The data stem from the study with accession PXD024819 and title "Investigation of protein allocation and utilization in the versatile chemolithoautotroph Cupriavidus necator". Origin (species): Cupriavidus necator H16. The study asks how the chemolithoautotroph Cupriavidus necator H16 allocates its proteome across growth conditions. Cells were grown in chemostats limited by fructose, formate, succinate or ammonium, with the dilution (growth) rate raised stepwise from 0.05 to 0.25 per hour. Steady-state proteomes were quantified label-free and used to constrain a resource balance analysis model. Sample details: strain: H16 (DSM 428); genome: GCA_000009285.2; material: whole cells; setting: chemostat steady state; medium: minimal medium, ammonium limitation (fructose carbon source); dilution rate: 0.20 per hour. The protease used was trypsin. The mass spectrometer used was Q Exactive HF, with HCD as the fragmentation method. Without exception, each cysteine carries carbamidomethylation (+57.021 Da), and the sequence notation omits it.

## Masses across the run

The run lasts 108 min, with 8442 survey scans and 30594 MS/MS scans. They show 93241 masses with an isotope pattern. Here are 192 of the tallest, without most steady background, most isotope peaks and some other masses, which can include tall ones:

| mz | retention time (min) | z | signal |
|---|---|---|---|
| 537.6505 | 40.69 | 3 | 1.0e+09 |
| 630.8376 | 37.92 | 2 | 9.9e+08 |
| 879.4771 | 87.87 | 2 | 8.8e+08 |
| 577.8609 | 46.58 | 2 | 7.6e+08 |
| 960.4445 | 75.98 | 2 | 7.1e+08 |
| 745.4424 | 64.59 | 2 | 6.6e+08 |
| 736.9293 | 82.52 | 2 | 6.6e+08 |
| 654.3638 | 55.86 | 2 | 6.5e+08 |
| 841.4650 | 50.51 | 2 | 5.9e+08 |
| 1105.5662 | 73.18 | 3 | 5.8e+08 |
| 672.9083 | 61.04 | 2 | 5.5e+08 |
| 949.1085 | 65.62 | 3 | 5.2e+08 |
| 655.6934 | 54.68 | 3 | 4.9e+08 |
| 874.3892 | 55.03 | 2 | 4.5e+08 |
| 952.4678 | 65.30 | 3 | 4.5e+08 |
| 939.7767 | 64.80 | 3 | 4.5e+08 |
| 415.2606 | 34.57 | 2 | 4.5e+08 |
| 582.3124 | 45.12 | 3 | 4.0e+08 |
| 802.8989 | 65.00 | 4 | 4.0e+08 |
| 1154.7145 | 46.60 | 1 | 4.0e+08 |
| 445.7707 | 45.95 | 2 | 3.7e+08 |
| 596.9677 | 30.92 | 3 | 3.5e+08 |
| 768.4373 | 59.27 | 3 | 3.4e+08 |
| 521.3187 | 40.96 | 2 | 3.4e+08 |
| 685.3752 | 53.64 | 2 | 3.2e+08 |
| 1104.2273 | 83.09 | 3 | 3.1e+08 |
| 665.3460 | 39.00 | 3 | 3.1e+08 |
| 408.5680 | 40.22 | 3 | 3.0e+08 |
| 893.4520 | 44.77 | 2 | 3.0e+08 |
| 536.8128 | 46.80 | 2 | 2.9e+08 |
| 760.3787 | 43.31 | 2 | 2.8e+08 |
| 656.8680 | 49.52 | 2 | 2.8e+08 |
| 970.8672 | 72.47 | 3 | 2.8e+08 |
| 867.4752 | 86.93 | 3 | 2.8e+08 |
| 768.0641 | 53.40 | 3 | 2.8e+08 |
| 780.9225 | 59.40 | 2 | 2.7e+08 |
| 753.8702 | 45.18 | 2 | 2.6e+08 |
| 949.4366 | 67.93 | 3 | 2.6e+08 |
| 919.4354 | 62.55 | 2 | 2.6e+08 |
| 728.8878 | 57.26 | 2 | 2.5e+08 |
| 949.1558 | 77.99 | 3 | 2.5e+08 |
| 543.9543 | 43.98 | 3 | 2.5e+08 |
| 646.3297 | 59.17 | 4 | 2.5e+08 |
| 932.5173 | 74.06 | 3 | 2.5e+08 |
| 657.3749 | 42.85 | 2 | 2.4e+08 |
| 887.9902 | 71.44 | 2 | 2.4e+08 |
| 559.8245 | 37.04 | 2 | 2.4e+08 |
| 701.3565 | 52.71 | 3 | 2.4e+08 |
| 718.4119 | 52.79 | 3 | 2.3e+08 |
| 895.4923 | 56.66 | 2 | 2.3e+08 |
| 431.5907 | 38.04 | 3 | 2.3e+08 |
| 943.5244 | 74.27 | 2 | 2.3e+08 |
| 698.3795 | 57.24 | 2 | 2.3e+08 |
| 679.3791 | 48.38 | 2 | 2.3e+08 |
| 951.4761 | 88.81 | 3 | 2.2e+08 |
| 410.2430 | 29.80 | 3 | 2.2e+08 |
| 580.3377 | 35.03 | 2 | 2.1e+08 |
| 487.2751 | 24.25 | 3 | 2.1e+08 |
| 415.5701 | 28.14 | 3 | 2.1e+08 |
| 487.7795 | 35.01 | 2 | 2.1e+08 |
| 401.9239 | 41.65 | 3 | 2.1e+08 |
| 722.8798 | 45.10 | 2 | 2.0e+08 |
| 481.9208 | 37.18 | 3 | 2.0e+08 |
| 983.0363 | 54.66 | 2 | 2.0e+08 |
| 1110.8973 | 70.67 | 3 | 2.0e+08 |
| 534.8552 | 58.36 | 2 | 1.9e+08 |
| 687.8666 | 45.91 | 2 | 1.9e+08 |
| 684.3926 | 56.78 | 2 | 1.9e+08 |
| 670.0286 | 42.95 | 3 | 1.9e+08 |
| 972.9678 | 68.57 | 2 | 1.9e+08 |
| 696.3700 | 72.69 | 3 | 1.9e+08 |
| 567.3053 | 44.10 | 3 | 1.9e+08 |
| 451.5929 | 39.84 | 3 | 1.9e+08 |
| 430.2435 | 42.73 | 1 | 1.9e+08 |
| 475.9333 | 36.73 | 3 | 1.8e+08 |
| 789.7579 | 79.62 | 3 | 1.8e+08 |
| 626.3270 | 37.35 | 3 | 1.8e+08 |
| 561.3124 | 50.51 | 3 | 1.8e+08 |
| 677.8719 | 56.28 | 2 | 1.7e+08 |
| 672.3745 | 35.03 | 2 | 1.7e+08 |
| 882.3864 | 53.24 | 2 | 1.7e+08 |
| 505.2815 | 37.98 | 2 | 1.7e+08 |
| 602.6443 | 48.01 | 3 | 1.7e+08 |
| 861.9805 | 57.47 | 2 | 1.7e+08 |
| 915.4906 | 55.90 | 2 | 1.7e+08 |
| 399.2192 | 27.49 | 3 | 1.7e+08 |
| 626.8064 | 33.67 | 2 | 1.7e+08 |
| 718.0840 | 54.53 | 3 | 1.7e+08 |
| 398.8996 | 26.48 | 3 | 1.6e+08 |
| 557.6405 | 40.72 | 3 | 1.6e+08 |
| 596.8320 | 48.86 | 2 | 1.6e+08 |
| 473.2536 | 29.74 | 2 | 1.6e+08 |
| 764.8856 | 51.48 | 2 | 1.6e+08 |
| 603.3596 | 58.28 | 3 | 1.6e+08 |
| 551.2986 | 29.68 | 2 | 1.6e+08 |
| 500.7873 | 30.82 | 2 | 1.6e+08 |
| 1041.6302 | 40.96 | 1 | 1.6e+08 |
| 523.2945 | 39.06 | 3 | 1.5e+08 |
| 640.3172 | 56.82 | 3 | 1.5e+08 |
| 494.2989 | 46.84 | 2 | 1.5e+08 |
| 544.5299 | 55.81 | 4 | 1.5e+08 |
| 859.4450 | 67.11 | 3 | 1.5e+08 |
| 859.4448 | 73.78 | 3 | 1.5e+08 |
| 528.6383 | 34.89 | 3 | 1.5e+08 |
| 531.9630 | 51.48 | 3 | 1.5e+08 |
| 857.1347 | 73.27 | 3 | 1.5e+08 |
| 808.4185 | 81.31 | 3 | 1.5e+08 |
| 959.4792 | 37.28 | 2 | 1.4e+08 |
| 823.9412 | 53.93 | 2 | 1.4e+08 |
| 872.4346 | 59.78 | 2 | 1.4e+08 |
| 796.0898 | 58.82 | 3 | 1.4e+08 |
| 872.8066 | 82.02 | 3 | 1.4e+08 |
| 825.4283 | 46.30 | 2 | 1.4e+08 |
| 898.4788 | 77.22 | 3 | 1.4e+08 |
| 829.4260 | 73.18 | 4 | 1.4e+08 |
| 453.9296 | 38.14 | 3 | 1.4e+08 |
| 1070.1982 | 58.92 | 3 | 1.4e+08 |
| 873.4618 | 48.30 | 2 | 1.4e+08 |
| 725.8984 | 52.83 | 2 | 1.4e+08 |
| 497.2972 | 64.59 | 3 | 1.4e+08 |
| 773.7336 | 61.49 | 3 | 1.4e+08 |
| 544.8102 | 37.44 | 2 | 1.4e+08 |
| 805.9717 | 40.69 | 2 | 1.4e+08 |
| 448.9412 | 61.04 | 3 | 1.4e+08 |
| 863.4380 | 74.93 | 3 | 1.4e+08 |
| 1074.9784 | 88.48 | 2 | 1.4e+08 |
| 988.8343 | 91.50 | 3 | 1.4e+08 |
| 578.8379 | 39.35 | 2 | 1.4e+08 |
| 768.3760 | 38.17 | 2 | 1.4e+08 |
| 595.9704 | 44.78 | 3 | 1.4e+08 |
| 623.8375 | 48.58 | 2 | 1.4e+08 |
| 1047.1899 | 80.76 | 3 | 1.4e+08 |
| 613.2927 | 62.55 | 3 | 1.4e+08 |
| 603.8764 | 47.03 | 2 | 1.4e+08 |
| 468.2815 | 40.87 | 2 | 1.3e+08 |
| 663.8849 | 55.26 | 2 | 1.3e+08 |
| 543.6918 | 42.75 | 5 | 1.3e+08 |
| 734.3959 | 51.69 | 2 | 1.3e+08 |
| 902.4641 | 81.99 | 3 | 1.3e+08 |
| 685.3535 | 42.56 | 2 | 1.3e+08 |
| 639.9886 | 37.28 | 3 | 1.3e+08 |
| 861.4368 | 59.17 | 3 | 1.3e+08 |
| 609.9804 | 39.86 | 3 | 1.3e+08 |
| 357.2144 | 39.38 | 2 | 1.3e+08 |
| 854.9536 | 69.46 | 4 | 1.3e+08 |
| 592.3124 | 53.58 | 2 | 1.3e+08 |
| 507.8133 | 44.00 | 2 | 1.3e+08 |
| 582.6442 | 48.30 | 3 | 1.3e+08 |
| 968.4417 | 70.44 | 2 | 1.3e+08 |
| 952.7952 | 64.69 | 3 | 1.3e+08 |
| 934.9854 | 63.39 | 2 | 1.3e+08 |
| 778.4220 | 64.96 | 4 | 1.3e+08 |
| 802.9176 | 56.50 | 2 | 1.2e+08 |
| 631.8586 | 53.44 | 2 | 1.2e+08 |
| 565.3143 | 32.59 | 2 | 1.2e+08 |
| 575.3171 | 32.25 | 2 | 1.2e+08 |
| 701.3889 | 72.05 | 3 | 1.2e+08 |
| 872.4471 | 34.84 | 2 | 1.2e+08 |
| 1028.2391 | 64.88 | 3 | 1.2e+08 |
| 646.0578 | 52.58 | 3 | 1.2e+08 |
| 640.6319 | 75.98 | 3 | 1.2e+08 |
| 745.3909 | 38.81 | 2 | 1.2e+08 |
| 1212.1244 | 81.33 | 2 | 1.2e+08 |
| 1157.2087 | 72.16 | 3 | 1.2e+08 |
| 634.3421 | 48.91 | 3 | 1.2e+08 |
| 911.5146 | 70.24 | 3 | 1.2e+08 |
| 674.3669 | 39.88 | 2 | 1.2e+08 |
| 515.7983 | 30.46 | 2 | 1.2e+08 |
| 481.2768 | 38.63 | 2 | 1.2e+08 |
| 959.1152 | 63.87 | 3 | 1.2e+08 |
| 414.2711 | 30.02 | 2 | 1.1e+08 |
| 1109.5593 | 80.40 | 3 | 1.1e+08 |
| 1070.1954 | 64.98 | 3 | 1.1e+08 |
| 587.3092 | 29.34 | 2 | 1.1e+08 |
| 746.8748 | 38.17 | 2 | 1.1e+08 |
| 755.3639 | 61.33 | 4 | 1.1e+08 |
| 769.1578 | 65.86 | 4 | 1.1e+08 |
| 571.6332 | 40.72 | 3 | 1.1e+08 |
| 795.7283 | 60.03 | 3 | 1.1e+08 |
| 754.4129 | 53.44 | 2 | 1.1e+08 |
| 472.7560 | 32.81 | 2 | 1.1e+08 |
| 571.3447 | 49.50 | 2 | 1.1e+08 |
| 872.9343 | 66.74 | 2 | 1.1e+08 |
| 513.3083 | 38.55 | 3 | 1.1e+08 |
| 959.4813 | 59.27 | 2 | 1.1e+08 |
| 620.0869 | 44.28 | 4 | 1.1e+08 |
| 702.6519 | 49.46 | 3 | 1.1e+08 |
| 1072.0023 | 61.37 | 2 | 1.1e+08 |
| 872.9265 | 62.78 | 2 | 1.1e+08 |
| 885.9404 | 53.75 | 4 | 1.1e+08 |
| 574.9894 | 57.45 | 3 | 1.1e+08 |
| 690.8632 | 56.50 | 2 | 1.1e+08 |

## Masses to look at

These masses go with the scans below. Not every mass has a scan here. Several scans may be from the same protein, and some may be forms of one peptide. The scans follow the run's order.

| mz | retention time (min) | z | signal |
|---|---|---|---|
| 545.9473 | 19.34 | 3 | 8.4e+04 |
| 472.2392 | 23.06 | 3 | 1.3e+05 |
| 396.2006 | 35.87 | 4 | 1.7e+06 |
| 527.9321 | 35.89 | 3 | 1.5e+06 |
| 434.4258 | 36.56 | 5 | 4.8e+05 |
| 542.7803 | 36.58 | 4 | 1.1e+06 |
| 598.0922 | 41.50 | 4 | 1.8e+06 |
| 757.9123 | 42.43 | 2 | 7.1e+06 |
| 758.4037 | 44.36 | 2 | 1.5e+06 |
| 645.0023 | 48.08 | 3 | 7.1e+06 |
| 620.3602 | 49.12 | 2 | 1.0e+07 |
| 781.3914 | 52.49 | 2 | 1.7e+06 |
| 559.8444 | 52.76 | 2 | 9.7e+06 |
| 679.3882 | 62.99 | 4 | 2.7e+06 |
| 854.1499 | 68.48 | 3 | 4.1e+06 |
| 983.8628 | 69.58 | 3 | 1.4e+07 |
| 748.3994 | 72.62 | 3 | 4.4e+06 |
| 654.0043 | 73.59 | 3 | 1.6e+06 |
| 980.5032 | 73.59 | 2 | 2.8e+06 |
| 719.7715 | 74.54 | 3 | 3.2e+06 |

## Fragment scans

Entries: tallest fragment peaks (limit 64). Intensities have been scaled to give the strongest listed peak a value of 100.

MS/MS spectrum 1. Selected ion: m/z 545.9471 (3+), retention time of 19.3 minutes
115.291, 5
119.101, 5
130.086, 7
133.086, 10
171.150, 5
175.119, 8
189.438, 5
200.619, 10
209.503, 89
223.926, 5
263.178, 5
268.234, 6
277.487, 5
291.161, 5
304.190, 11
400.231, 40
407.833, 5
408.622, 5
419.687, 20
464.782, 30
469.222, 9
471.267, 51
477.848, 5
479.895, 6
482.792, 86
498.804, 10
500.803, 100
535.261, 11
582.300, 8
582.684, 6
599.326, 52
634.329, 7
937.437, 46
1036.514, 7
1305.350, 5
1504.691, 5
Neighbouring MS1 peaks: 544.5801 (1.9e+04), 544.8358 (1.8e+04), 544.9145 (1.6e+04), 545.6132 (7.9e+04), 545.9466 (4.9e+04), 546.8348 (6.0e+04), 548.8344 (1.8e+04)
Call: VPSHNVSTDVQAPQR selected as M+1 (99%)
Protein: Citrate lyase beta subunit (citE1, Q0K8F4)
Explained peaks: 599.326 y5+; 471.267 y4+; 937.437 b9+; 400.231 y3+; 535.261 b5+; 200.619 y3++; 469.222 b9++; 175.119 y1+; 582.300 y5-NH3+; 634.329 b6+; 1036.514 b10+

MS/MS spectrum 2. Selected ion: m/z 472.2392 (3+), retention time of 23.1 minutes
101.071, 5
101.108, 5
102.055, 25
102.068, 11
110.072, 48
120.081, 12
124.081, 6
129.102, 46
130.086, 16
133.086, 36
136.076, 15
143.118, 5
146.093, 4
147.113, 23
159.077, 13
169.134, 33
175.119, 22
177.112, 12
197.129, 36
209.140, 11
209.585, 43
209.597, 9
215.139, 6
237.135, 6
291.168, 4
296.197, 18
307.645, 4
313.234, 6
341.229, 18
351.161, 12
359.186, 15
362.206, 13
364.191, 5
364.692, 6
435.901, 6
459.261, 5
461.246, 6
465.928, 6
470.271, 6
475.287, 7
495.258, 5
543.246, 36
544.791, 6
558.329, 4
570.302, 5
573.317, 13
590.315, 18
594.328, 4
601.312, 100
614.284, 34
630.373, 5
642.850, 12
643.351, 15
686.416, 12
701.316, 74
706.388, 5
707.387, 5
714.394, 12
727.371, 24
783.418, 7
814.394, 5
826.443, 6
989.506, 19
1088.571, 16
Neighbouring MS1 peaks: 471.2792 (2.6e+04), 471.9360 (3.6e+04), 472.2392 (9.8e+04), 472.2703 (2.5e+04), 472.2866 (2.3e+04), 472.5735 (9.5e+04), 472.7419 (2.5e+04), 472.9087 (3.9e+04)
Call: RAMLEISAACHR (99%)
Protein: Citrate lyase beta subunit (citE1, Q0K8F4)
Explained peaks: 601.312 b5+; 701.316 y6+; 110.072 immonium H; 543.246 y4+; 614.284 y5+; 102.055 immonium E; 175.119 y1+; 359.186 b3+; 573.317 a5+; 351.161 y6++; 714.394 b6+; 783.418 b7-H2O+; 814.394 y7+; 307.645 y5++
Apparently also in the isolation window: KPVVYVHDLASGK/3 at m/z 471.60, with 147.113 y1+; 291.168 y3+; 362.206 y4+; 475.287 y5+; 590.315 y6+; 727.371 y7+; 826.443 y8+; 989.506 y9+; 1088.571 y10+

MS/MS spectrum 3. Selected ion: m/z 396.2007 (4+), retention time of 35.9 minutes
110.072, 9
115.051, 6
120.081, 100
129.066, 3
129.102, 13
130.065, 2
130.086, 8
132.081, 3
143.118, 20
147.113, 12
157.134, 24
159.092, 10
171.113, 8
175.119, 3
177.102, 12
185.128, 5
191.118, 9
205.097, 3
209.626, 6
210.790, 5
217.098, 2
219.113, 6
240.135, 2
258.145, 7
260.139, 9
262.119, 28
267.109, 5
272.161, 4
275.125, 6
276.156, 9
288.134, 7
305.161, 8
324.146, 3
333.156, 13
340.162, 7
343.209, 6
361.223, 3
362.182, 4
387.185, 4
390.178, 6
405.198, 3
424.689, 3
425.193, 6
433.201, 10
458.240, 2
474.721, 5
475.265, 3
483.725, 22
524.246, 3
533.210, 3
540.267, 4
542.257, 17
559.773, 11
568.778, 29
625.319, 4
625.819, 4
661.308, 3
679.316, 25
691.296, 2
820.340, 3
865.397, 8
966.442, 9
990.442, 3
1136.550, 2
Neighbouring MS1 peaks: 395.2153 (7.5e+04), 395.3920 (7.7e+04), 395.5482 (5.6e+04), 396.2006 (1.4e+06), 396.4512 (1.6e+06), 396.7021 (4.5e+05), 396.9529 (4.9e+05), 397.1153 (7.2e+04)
Call: GGFAIGLTWHHEEK (99%)
Protein: Pilus assembly protein PilO (pilO, Q7WWZ3)
Explained peaks: 120.081 immonium F; 568.778 y9++; 262.119 b3+; 679.316 y5+; 157.134 internal-AI-CO; 483.725 y7++; 143.118 internal-IG-CO; 542.257 y4+; 333.156 b4+; 129.102 y1-H2O+; 177.102 internal-GF-CO; 147.113 y1+; 559.773 y9-H2O++; 159.092 immonium W; 433.201 y6++; 110.072 immonium H; 260.139 internal-TW-CO; 191.118 internal-FA-CO; 966.442 y7+; 276.156 y2+; 171.113 internal-IG; 305.161 a4+; 130.086 y1-NH3+; 865.397 y6+; 258.145 y2-H2O+; 288.134 internal-TW; 340.162 y5++; 115.051 b2+; 219.113 internal-FA; 275.125 internal-HH; 425.193 internal-TWH; 185.128 internal-AI; 474.721 y7-H2O++; 267.109 internal-HE; 387.185 y3-H2O+; 540.267 y8++; 272.161 internal-GLT; 625.819 y10++ isotope; 625.319 y10++; 533.210 internal-HHEE; 205.097 internal-GF; 324.146 internal-WH; 524.246 y4-H2O+; 424.689 y6-NH3++; 405.198 y3+; 661.308 y5-H2O+; 458.240 internal-GLTW; 1136.550 y9+

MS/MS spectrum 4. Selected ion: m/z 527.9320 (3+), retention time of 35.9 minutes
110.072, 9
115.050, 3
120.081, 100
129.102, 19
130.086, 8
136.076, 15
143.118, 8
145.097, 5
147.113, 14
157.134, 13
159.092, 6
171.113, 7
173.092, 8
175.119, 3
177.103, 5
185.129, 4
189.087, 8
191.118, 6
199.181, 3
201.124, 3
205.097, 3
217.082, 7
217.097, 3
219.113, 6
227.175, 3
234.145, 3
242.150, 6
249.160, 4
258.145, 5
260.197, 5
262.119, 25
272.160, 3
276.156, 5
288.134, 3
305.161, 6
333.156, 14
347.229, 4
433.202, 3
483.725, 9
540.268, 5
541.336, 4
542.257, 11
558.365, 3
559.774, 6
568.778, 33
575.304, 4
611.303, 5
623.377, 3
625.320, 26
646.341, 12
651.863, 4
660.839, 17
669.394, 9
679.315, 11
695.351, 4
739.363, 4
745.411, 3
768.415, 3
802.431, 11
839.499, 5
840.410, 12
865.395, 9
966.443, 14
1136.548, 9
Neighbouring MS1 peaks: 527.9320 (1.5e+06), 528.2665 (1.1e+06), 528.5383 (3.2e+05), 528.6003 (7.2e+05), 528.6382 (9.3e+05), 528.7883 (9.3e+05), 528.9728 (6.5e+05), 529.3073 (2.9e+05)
Same neutral mass as scan 3, in a different charge state and at about the same time. Shared peaks include that scan's y6+, y6++, y7+, y7++, y8++, y9+, y9++ and y10++.
Call: GGFAIGLTWHHEEK (99%)
Protein: Pilus assembly protein PilO (pilO, Q7WWZ3)
Explained peaks: 120.081 immonium F; 568.778 y9++; 625.320 y10++; 262.119 b3+; 129.102 y1-H2O+; 660.839 y11++; 333.156 b4+; 147.113 y1+; 966.443 y7+; 157.134 internal-AI-CO; 542.257 y4+; 679.315 y5+; 483.725 y7++; 1136.548 y9+; 865.395 y6+; 110.072 immonium H; 143.118 internal-IG-CO; 130.086 y1-NH3+; 171.113 internal-IG; 191.118 internal-FA-CO; 559.774 y9-H2O++; 305.161 a4+; 219.113 internal-FA; 242.150 internal-AIG; 159.092 immonium W; 258.145 y2-H2O+; 540.268 y8++; 177.103 internal-GF-CO; 276.156 y2+; 185.129 internal-AI; 433.202 y6++; 288.134 internal-TW; 272.160 internal-GLT; 115.050 b2+; 205.097 internal-GF
Apparently also in the isolation window: KIVAEQLGVAEADIK/3 at m/z 528.64, with 260.197 y2+; 541.336 b5+; 575.304 y5+; 646.341 y6+; 669.394 b6+; 745.411 y7+; 802.431 y8+; 839.499 b8+

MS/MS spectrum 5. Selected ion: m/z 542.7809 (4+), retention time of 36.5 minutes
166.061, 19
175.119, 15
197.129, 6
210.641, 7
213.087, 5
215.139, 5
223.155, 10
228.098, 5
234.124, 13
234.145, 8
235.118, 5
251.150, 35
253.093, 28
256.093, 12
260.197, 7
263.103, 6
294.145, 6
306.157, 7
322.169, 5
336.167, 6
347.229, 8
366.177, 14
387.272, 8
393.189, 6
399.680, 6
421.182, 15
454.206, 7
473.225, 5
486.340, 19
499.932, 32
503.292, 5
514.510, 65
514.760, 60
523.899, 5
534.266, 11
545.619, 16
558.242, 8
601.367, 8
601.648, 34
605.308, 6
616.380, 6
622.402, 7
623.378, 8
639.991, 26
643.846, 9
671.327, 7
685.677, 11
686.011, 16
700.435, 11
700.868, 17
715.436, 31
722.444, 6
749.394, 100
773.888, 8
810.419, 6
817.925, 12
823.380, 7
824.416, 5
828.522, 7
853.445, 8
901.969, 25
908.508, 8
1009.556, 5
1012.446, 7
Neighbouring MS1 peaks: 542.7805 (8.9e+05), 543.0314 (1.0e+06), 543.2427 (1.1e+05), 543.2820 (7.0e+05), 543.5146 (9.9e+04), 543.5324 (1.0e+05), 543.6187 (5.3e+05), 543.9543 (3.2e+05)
Call: IHDPAHPNWREDVDVLVR (99%)
Protein: Citrate lyase beta subunit (citE1, Q0K8F4)
Explained peaks: 749.394 y12++; 514.510 y17++++; 514.760 y17++++ isotope; 251.150 b2+; 601.648 y15+++; 499.932 y12+++; 253.093 internal-HD; 639.991 y16+++; 901.969 y15++; 486.340 y4+; 700.868 y11++; 686.011 y17+++ isotope; 545.619 y13+++; 421.182 internal-HDPA; 175.119 y1+; 366.177 b3+; 817.925 y13++; 534.266 b5+; 700.435 y6+; 685.677 y17+++; 223.155 a2+; 643.846 y10++; 601.367 y5+; 387.272 y3+; 853.445 y14++; 671.327 b6+; 306.157 internal-PAH; 336.167 b6++; 213.087 internal-DP; 235.118 internal-HP

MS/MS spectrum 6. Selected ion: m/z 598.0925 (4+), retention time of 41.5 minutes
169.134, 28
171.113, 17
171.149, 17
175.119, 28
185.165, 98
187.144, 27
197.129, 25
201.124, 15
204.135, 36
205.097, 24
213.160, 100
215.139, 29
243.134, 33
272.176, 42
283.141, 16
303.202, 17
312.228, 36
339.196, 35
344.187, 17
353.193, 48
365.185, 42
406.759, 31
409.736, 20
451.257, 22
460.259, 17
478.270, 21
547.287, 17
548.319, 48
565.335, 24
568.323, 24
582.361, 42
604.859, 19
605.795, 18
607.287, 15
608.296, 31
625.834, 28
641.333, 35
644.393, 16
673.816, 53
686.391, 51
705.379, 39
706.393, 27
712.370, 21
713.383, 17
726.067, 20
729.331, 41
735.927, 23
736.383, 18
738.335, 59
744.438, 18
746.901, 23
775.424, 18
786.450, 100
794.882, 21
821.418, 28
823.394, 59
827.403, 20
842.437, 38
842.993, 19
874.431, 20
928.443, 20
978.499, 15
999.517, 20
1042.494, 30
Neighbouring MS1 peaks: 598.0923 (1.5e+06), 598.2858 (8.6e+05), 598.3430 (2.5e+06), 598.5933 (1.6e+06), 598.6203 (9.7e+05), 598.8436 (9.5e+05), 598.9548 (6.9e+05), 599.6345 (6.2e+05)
Call: NRPLSHITVYLPADLGRPITR (90%)
Protein: GntR family transcriptional regulator (H16_B0054, Q0K564)
Explained peaks: 786.450 y14++; 686.391 y12++; 548.319 y10++; 353.193 b6++; 705.379 b6+; 406.759 y7++; 175.119 y1+; 568.323 b5+; 735.927 y13++; 451.257 b8-H2O++; 409.736 b7++; 842.993 y15++; 604.859 y11++; 344.187 b6-H2O++; 460.259 b8++
Apparently also in the isolation window: VLVVGNPANTNAYIAM[Oxidation]K/3 at m/z 597.65, with 213.160 b2+; 312.228 b3+; 365.185 y3+; 478.270 y4+; 582.361 b6+; 641.333 y5+; 712.370 y6+

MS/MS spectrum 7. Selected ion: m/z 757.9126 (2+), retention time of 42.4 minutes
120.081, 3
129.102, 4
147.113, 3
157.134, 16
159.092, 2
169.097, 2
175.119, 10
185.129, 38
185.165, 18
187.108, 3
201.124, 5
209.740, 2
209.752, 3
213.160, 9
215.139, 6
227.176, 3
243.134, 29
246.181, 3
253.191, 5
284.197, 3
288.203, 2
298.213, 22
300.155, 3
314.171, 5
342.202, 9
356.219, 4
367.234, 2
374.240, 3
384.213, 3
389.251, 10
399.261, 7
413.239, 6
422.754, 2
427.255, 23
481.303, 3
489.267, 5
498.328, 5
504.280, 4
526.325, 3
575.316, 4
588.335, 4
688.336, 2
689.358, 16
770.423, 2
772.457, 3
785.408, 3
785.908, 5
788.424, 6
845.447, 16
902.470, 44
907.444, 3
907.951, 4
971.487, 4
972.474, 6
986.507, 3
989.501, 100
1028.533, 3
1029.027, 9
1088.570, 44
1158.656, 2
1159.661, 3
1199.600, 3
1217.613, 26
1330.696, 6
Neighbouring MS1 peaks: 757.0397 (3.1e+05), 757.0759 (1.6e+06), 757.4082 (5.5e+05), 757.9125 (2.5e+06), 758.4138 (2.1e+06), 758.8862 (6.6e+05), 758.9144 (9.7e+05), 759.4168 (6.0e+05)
Call: ALLEVSGGVNADTIR (99%)
Protein: Probable nicotinate-nucleotide pyrophosphorylase [carboxylating] (nadC, Q0K7A9)
Explained peaks: 989.501 y10+; 902.470 y9+; 1088.570 y11+; 185.129 b2+; 243.134 internal-LE; 1217.613 y12+; 427.255 b4+; 298.213 b3+; 157.134 a2+; 689.358 y6+; 845.447 y8+; 389.251 y3+; 175.119 y1+; 342.202 internal-LEV; 399.261 a4+; 788.424 y7+; 215.139 internal-TI; 1330.696 y13+; 972.474 y10-NH3+; 498.328 a5+; 356.219 internal-LLE; 575.316 y5+; 971.487 y10-H2O+; 504.280 y4+; 227.176 internal-LL; 526.325 b5+; 1199.600 y12-H2O+; 187.108 internal-VS; 169.097 internal-VS-H2O; 288.203 y2+; 770.423 y7-H2O+

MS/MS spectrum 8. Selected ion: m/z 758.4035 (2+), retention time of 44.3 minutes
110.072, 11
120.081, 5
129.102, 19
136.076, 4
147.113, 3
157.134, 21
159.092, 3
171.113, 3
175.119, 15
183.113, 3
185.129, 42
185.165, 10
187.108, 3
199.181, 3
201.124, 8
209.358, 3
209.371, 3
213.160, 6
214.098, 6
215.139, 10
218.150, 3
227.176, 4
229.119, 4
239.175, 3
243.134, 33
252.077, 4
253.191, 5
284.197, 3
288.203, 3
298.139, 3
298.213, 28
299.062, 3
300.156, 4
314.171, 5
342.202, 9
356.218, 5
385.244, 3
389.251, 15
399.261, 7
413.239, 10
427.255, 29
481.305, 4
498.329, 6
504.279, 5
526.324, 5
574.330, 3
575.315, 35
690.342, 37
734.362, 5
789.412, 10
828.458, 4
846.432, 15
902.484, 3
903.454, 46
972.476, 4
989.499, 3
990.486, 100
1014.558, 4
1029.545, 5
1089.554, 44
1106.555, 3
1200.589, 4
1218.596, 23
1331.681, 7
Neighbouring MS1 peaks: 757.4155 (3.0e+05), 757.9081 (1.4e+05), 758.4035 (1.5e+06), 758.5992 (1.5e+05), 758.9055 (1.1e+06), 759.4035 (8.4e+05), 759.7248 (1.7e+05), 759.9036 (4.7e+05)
Compared with scan 7, this peptide measures about 0.98 Da heavier. Recurring here: that scan's b3+, b4+, b5+, y1+, y2+, y3+, y4+ and y5+. Shifted by that mass: that scan's y6+ to 690.342, y7+ to 789.412, y8+ to 846.432, y9+ to 903.454, y10+ to 990.486.
Call: ALLEVSGGVN[Deamidated]ADTIR (99%)
Protein: Probable nicotinate-nucleotide pyrophosphorylase [carboxylating] (nadC, Q0K7A9)
Explained peaks: 990.486 y10+; 903.454 y9+; 1089.554 y11+; 185.129 b2+; 690.342 y6+; 575.315 y5+; 243.134 internal-LE; 427.255 b4+; 298.213 b3+; 1218.596 y12+; 157.134 a2+; 846.432 y8+; 175.119 y1+; 389.251 y3+; 215.139 internal-TI; 789.412 y7+; 342.202 internal-LEV; 201.124 internal-EV-CO; 399.261 a4+; 1331.681 y13+; 498.329 a5+; 504.279 y4+; 526.324 b5+; 356.218 internal-LLE; 227.176 internal-LL; 1200.589 y12-H2O+; 229.119 internal-EV; 972.476 y10-H2O+; 288.203 y2+; 187.108 internal-VS; 199.181 internal-LL-CO

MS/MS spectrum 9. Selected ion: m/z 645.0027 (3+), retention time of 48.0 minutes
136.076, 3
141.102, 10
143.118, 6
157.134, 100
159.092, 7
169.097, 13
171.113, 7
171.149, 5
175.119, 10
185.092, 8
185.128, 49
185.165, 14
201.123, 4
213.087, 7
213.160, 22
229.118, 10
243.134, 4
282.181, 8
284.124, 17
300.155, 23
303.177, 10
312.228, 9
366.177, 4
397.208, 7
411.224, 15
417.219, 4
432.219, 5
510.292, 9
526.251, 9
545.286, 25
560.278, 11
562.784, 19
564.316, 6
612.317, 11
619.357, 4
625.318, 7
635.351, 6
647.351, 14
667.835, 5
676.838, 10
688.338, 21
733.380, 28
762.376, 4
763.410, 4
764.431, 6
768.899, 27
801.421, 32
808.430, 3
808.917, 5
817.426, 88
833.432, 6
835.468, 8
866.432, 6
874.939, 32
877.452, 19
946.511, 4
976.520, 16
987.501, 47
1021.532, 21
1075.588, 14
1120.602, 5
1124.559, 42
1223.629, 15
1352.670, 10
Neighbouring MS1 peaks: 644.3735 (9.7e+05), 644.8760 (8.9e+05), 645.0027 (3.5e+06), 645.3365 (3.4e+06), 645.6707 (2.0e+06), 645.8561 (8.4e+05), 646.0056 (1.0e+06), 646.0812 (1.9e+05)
Call: ALDPALEVHWLQQEGAR (99%)
Protein: Probable nicotinate-nucleotide pyrophosphorylase [carboxylating] (nadC, Q0K7A9)
Explained peaks: 157.134 a2+; 817.426 y14++; 185.128 b2+; 987.501 y8+; 1124.559 y9+; 874.939 y15++; 801.421 y7+; 733.380 y12++; 768.899 y13++; 545.286 y14+++; 300.155 b3+; 688.338 y6+; 562.784 y9++; 284.124 internal-DPA; 411.224 internal-PALE; 1223.629 y10+; 647.351 internal-PALEVH; 169.097 internal-PA; 560.278 y5+; 612.317 y10++; 229.118 internal-LD; 175.119 y1+; 1352.670 y11+; 303.177 y3+; 676.838 y11++; 141.102 internal-PA-CO; 510.292 internal-PALEV; 282.181 internal-PAL; 185.092 internal-DP-CO; 159.092 immonium W; 213.087 internal-DP; 397.208 b4+; 866.432 y15-NH3++; 808.917 y14-NH3++; 432.219 y4+; 667.835 y11-H2O++; 201.123 internal-LD-CO; 366.177 internal-EVH; 243.134 internal-LE
Apparently also in the isolation window: VLVVNQAFELR/2 at m/z 644.37, with 213.160 b2+; 312.228 b3+; 564.316 y4+; 635.351 y5+; 763.410 y6+; 877.452 y7+; 976.520 y8+; 1075.588 y9+

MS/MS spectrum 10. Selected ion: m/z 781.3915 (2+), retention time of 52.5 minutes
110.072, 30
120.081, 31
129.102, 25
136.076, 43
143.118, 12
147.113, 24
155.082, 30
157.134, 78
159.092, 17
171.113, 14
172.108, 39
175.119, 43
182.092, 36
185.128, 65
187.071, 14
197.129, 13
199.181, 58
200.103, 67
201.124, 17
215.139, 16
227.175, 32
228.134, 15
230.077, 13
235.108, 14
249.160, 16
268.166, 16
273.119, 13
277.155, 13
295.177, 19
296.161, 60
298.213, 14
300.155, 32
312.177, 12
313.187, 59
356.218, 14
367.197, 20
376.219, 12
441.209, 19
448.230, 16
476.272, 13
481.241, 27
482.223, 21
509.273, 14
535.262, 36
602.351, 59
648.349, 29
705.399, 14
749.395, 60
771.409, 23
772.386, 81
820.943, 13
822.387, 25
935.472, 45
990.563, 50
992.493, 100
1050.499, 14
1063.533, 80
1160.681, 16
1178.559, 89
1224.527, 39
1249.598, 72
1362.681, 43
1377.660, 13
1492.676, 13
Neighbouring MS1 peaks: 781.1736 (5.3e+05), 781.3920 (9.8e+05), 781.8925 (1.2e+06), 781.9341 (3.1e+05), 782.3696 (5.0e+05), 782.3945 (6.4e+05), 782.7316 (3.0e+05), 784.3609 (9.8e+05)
Call: QALADAGWTLSSWR (99%)
Protein: Pilus assembly protein PilO (pilO, Q7WWZ3)
Explained peaks: 992.493 y8+; 1178.559 y10+; 772.386 p-H2O++; 1063.533 y9+; 157.134 internal-AL-CO; 1249.598 y11+; 200.103 b2+; 185.128 internal-AL; 296.161 b3-NH3+; 749.395 y6+; 313.187 b3+; 935.472 y7+; 1362.681 y12+; 175.119 y1+; 172.108 a2+; 182.092 b2-H2O+; 535.262 y4+; 300.155 internal-LAD; 648.349 y5+; 481.241 b5-H2O+; 482.223 b5-NH3+; 367.197 b4-NH3+; 295.177 b3-H2O+; 201.124 internal-LS; 159.092 immonium W; 215.139 internal-TL; 448.230 y3+; 187.071 internal-AD; 197.129 internal-TL-H2O

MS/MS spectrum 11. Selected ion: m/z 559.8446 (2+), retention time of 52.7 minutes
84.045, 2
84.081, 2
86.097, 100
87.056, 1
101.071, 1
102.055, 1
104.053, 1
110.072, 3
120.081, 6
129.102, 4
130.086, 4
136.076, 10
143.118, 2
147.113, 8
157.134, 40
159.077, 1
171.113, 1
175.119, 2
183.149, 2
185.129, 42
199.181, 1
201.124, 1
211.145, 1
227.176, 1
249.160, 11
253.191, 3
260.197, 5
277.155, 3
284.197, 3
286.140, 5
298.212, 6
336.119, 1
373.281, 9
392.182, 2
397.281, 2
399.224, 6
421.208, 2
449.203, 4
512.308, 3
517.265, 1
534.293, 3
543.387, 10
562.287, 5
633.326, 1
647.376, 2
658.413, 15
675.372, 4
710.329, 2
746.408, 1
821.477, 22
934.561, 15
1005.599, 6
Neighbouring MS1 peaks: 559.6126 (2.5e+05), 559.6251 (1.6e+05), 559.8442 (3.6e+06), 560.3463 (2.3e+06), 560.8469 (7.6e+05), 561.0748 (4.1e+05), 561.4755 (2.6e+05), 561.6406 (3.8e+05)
Call: LALYDGILIK (99%)
Protein: Probable nicotinate-nucleotide pyrophosphorylase [carboxylating] (nadC, Q0K7A9)
Explained peaks: 86.097 immonium L/I; 185.129 b2+; 157.134 a2+; 821.477 y7+; 934.561 y8+; 658.413 y6+; 249.160 internal-LY-CO; 136.076 immonium Y; 543.387 y5+; 373.281 y3+; 147.113 y1+; 1005.599 y9+; 298.212 b3+; 399.224 internal-DGIL; 260.197 y2+; 286.140 internal-DGI; 129.102 y1-H2O+; 449.203 internal-LYDG; 130.086 y1-NH3+; 284.197 internal-GIL; 277.155 internal-LY; 84.081 immonium K-NH3; 392.182 internal-LYD; 143.118 internal-GI-CO; 397.281 internal-GILI; 336.119 internal-YDG; 199.181 internal-IL-CO; 746.408 b7+; 171.113 internal-GI; 633.326 b6+; 227.176 internal-IL

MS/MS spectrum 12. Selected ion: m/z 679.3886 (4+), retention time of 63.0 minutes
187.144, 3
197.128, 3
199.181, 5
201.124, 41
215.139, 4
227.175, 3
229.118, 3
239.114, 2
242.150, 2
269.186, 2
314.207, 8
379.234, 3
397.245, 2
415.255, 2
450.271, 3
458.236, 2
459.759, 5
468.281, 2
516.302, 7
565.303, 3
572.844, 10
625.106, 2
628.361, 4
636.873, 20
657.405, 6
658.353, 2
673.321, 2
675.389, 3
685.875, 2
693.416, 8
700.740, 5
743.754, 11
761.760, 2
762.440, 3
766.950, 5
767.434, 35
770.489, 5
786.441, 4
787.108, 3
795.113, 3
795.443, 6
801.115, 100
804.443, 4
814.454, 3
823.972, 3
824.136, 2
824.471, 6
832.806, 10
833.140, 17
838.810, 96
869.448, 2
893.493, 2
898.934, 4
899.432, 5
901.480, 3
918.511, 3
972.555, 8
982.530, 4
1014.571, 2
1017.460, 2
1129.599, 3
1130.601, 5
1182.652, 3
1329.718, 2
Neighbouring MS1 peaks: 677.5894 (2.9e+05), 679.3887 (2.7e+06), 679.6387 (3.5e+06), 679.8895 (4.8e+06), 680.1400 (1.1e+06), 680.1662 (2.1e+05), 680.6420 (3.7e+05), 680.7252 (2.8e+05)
Call: SLLTAERPSLNFLQLLSGVATATRR (99%)
Protein: Probable nicotinate-nucleotide pyrophosphorylase [carboxylating] (nadC, Q0K7A9)
Explained peaks: 801.115 y22+++; 838.810 y23+++; 201.124 b2+; 767.434 y21+++; 636.873 y12++; 743.754 y20+++; 572.844 y11++; 972.555 y18++; 693.416 y13++; 314.207 b3+; 516.302 y10++; 824.471 y15++ isotope; 199.181 internal-LL-CO; 700.740 y19+++; 459.759 y9++; 766.950 y14++; 215.139 internal-LT; 628.361 y12-NH3++; 675.389 y6+; 823.972 y15++; 901.480 y9-NH3+; 197.128 internal-LT-H2O; 187.144 internal-LT-CO; 1182.652 b11+; 227.175 internal-LL; 814.454 y8-NH3+; 918.511 y9+; 415.255 b4+; 397.245 b4-H2O+; 242.150 internal-LQ; 1014.571 y10-NH3+; 1329.718 b12+; 458.236 internal-TAER; 468.281 b5-H2O+

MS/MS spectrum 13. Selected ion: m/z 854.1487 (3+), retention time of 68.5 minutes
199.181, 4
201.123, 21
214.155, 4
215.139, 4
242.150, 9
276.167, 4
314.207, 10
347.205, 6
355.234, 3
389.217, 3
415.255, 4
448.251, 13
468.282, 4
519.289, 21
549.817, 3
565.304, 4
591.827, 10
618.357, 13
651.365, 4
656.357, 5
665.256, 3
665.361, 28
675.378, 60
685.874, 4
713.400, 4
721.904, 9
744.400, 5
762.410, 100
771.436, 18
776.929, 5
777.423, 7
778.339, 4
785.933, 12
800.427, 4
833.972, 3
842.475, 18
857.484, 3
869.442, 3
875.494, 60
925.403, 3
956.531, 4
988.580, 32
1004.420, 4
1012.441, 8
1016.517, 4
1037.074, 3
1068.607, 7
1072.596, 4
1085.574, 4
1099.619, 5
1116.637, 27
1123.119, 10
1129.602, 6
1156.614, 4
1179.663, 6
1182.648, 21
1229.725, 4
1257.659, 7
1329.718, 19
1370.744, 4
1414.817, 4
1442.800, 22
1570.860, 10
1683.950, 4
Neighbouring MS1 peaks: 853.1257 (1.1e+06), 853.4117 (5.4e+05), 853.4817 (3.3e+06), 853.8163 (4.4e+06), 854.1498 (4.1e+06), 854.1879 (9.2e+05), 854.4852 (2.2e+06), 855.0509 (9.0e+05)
Call: SLLTAERPSLNFLQLLSGVATATR selected as M+2 (99%)
Protein: Probable nicotinate-nucleotide pyrophosphorylase [carboxylating] (nadC, Q0K7A9)
Explained peaks: 762.410 y8+; 875.494 y9+; 675.378 y7+; 988.580 y10+; 665.361 b12++; 1116.637 y11+; 1442.800 b13+; 519.289 y5+; 201.123 b2+; 1182.648 b11+; 1329.718 b12+; 842.475 b15++; 771.436 b7+; 618.357 y6+; 448.251 y4+; 785.933 b14++; 591.827 b11++; 314.207 b3+; 1570.860 b14+; 1123.119 y21++; 242.150 internal-LQ; 721.904 b13++; 1068.607 b10+; 777.423 b14-NH3++; 347.205 y3+; 1179.663 y22++; 656.357 b12-H2O++; 776.929 b14-H2O++; 1099.619 y11-NH3+; 744.400 y8-H2O+; 215.139 internal-LT; 415.255 b4+; 276.167 y2+; 1229.725 y12+; 1683.950 b15+; 1072.596 y20++; 468.282 b5-H2O+; 214.155 internal-LQ-CO; 549.817 y11-H2O++; 389.217 internal-FLQ; 355.234 internal-LQL; 857.484 y9-H2O+; 1037.074 y19++

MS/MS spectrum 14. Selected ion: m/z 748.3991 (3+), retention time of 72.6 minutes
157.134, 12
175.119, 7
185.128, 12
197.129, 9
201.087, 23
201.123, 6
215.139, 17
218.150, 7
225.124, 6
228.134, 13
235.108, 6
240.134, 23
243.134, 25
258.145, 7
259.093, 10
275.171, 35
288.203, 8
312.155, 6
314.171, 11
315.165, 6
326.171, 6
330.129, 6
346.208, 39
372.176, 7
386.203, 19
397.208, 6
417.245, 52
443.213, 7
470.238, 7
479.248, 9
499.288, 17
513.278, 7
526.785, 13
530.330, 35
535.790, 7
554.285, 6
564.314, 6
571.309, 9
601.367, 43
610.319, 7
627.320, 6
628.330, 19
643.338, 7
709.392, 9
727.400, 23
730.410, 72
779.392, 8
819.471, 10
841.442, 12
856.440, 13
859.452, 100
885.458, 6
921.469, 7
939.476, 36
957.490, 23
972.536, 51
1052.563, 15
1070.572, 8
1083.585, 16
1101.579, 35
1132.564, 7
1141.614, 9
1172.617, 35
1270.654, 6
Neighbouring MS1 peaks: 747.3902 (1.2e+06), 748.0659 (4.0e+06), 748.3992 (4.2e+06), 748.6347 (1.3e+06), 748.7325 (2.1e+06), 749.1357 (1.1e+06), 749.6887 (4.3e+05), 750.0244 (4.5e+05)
Call: ASVQIEVETLAELEEALAAGAK selected as M+1 (99%)
Protein: Probable nicotinate-nucleotide pyrophosphorylase [carboxylating] (nadC, Q0K7A9)
Explained peaks: 859.452 y9+; 730.410 y8+; 417.245 y5+; 972.536 y10+; 601.367 y7+; 346.208 y4+; 939.476 b9-H2O+; 530.330 y6+; 1172.617 y12+; 1101.579 y11+; 275.171 y3+; 243.134 internal-IE; 201.087 internal-AE; 957.490 b9+; 727.400 b7+; 240.134 b3-H2O+; 386.203 b4+; 628.330 b6+; 499.288 b5+; 215.139 internal-TL; 1052.563 b10-H2O+; 228.134 internal-VQ; 856.440 b8+; 157.134 internal-LA-CO; 841.442 y9-H2O+; 185.128 internal-LA; 314.171 internal-LAE; 259.093 internal-EE; 1141.614 b11+; 709.392 b7-H2O+; 197.129 internal-TL-H2O; 1070.572 b10+; 610.319 b6-H2O+; 372.176 internal-ELE; 218.150 y2+; 443.213 internal-AELE; 258.145 b3+; 1270.654 b12+; 201.123 y2-NH3+; 315.165 internal-SVQ; 330.129 internal-EEA; 225.124 internal-IE-H2O

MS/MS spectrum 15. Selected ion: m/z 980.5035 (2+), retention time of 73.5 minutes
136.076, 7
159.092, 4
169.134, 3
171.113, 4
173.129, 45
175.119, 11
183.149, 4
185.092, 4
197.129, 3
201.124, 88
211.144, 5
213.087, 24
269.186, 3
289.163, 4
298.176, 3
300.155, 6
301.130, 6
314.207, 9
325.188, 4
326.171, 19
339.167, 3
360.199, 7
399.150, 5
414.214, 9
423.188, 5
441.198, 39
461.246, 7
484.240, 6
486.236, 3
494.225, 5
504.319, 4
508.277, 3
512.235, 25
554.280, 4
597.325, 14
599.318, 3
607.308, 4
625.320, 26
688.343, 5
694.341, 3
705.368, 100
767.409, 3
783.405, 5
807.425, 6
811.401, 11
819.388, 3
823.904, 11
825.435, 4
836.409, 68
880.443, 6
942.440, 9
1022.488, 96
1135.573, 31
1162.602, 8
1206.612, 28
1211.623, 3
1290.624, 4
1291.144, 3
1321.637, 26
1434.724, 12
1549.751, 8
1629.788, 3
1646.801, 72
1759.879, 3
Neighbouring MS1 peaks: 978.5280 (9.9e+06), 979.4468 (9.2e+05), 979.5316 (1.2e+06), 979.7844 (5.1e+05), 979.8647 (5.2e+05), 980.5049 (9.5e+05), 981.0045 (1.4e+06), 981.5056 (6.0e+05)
Call: TVIPDLDALWMPFTANR (99%)
Protein: Aspartate aminotransferase family protein (aptA, Q0KEZ8)
Explained peaks: 705.368 y6+; 1022.488 y8+; 201.124 b2+; 1646.801 y14+; 836.409 y7+; 173.129 a2+; 441.198 internal-PDLD; 1135.573 y9+; 1206.612 y10+; 625.320 internal-PDLDAL; 1321.637 y11+; 512.235 internal-PDLDA; 213.087 internal-PD; 326.171 internal-IPD; 1434.724 y12+; 823.904 y14++; 175.119 y1+; 314.207 b3+; 1549.751 y13+; 461.246 y4+; 360.199 y3+; 880.443 y15++; 300.155 internal-LDA; 807.425 b8-H2O+; 688.343 y6-NH3+; 211.144 internal-IP; 289.163 y2+; 825.435 b8+; 159.092 immonium W; 185.092 internal-PD-CO; 183.149 internal-IP-CO; 1759.879 y15+; 508.277 b5-H2O+; 819.388 y7-NH3+; 1629.788 y14-NH3+; 486.236 internal-DALW

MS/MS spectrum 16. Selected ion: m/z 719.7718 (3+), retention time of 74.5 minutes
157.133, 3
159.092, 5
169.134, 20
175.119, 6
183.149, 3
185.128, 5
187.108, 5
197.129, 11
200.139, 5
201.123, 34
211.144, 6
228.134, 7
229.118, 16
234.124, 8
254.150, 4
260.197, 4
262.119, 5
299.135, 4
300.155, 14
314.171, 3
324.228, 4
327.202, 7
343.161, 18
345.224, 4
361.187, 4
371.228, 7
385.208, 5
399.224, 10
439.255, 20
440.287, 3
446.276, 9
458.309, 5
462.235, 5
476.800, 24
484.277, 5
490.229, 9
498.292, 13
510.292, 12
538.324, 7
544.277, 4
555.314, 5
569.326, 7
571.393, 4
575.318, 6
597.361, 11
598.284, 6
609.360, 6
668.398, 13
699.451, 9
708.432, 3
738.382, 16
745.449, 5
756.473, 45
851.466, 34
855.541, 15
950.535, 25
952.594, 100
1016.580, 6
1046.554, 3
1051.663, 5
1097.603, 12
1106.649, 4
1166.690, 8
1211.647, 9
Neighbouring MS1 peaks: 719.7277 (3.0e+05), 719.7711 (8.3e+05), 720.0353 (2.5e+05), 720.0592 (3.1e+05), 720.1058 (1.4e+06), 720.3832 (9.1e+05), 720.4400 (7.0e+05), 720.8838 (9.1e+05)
Call: LADVVVAPLLDVPVGGALLAVR (99%)
Protein: GntR family transcriptional regulator (H16_B0054, Q0K564)
Explained peaks: 952.594 y10+; 756.473 y8+; 201.123 internal-LD-CO; 476.800 y10++; 439.255 internal-PLLD; 169.134 internal-VP-CO; 229.118 internal-LD; 855.541 y9+; 300.155 b3+; 668.398 b7+; 498.292 b5+; 597.361 b6+; 197.129 internal-VP; 399.224 b4+; 699.451 y7+; 1166.690 y12+; 538.324 internal-PLLDV; 371.228 a4+; 175.119 y1+; 211.144 internal-PL; 385.208 internal-ADVV; 1051.663 y11+; 185.128 b2+; 458.309 y4+; 1106.649 b11+; 254.150 internal-PVG; 345.224 y3+; 571.393 y5+; 324.228 internal-PLL; 157.133 a2+; 314.171 internal-DVV; 183.149 internal-PL-CO

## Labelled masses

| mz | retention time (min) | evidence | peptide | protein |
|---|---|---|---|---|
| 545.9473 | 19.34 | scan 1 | VPSHNVSTDVQAPQR selected as M+1 | citE1 |
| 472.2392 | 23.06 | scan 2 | RAMLEISAACHR | citE1 |
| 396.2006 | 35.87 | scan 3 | GGFAIGLTWHHEEK | pilO |
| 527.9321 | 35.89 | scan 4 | GGFAIGLTWHHEEK | pilO |
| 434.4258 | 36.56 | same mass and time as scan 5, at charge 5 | IHDPAHPNWREDVDVLVR | citE1 |
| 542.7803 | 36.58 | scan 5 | IHDPAHPNWREDVDVLVR | citE1 |
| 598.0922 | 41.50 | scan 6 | NRPLSHITVYLPADLGRPITR | GntR family transcriptional regulator (Q0K564) |
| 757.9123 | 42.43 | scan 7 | ALLEVSGGVNADTIR | nadC |
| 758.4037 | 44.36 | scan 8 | ALLEVSGGVN[Deamidated]ADTIR | nadC |
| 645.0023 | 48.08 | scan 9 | ALDPALEVHWLQQEGAR | nadC |
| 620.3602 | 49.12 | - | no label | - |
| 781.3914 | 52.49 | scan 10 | QALADAGWTLSSWR | pilO |
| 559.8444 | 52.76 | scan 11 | LALYDGILIK | nadC |
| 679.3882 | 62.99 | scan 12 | SLLTAERPSLNFLQLLSGVATATRR | nadC |
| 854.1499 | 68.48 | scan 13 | SLLTAERPSLNFLQLLSGVATATR selected as M+2 | nadC |
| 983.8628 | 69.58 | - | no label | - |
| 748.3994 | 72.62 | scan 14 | ASVQIEVETLAELEEALAAGAK selected as M+1 | nadC |
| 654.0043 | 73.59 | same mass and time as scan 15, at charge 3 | TVIPDLDALWMPFTANR | aptA |
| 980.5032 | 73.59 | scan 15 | TVIPDLDALWMPFTANR | aptA |
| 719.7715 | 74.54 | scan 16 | LADVVVAPLLDVPVGGALLAVR | GntR family transcriptional regulator (Q0K564) |

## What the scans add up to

- Scans 1, 2 and 5: 3 peptides of Citrate lyase beta subunit (citE1, Q0K8F4). These scans cover residues 84-101, 201-212 and 216-230 of its 326 residues.
- Scans 3, 4 and 10: 2 peptides of Pilus assembly protein PilO (pilO, Q7WWZ3). These scans cover residues 12-25 and 245-258 of its 415 residues.
- Scans 6 and 16: 2 peptides of GntR family transcriptional regulator (H16_B0054, Q0K564). These scans cover residues 139-159 and 189-210 of its 261 residues.
- Scans 7, 8, 9, 11, 12, 13 and 14: 6 peptides of Probable nicotinate-nucleotide pyrophosphorylase [carboxylating] (nadC, Q0K7A9). These scans cover residues 70-86, 102-126, 166-175, 199-220 and 243-257 of its 287 residues.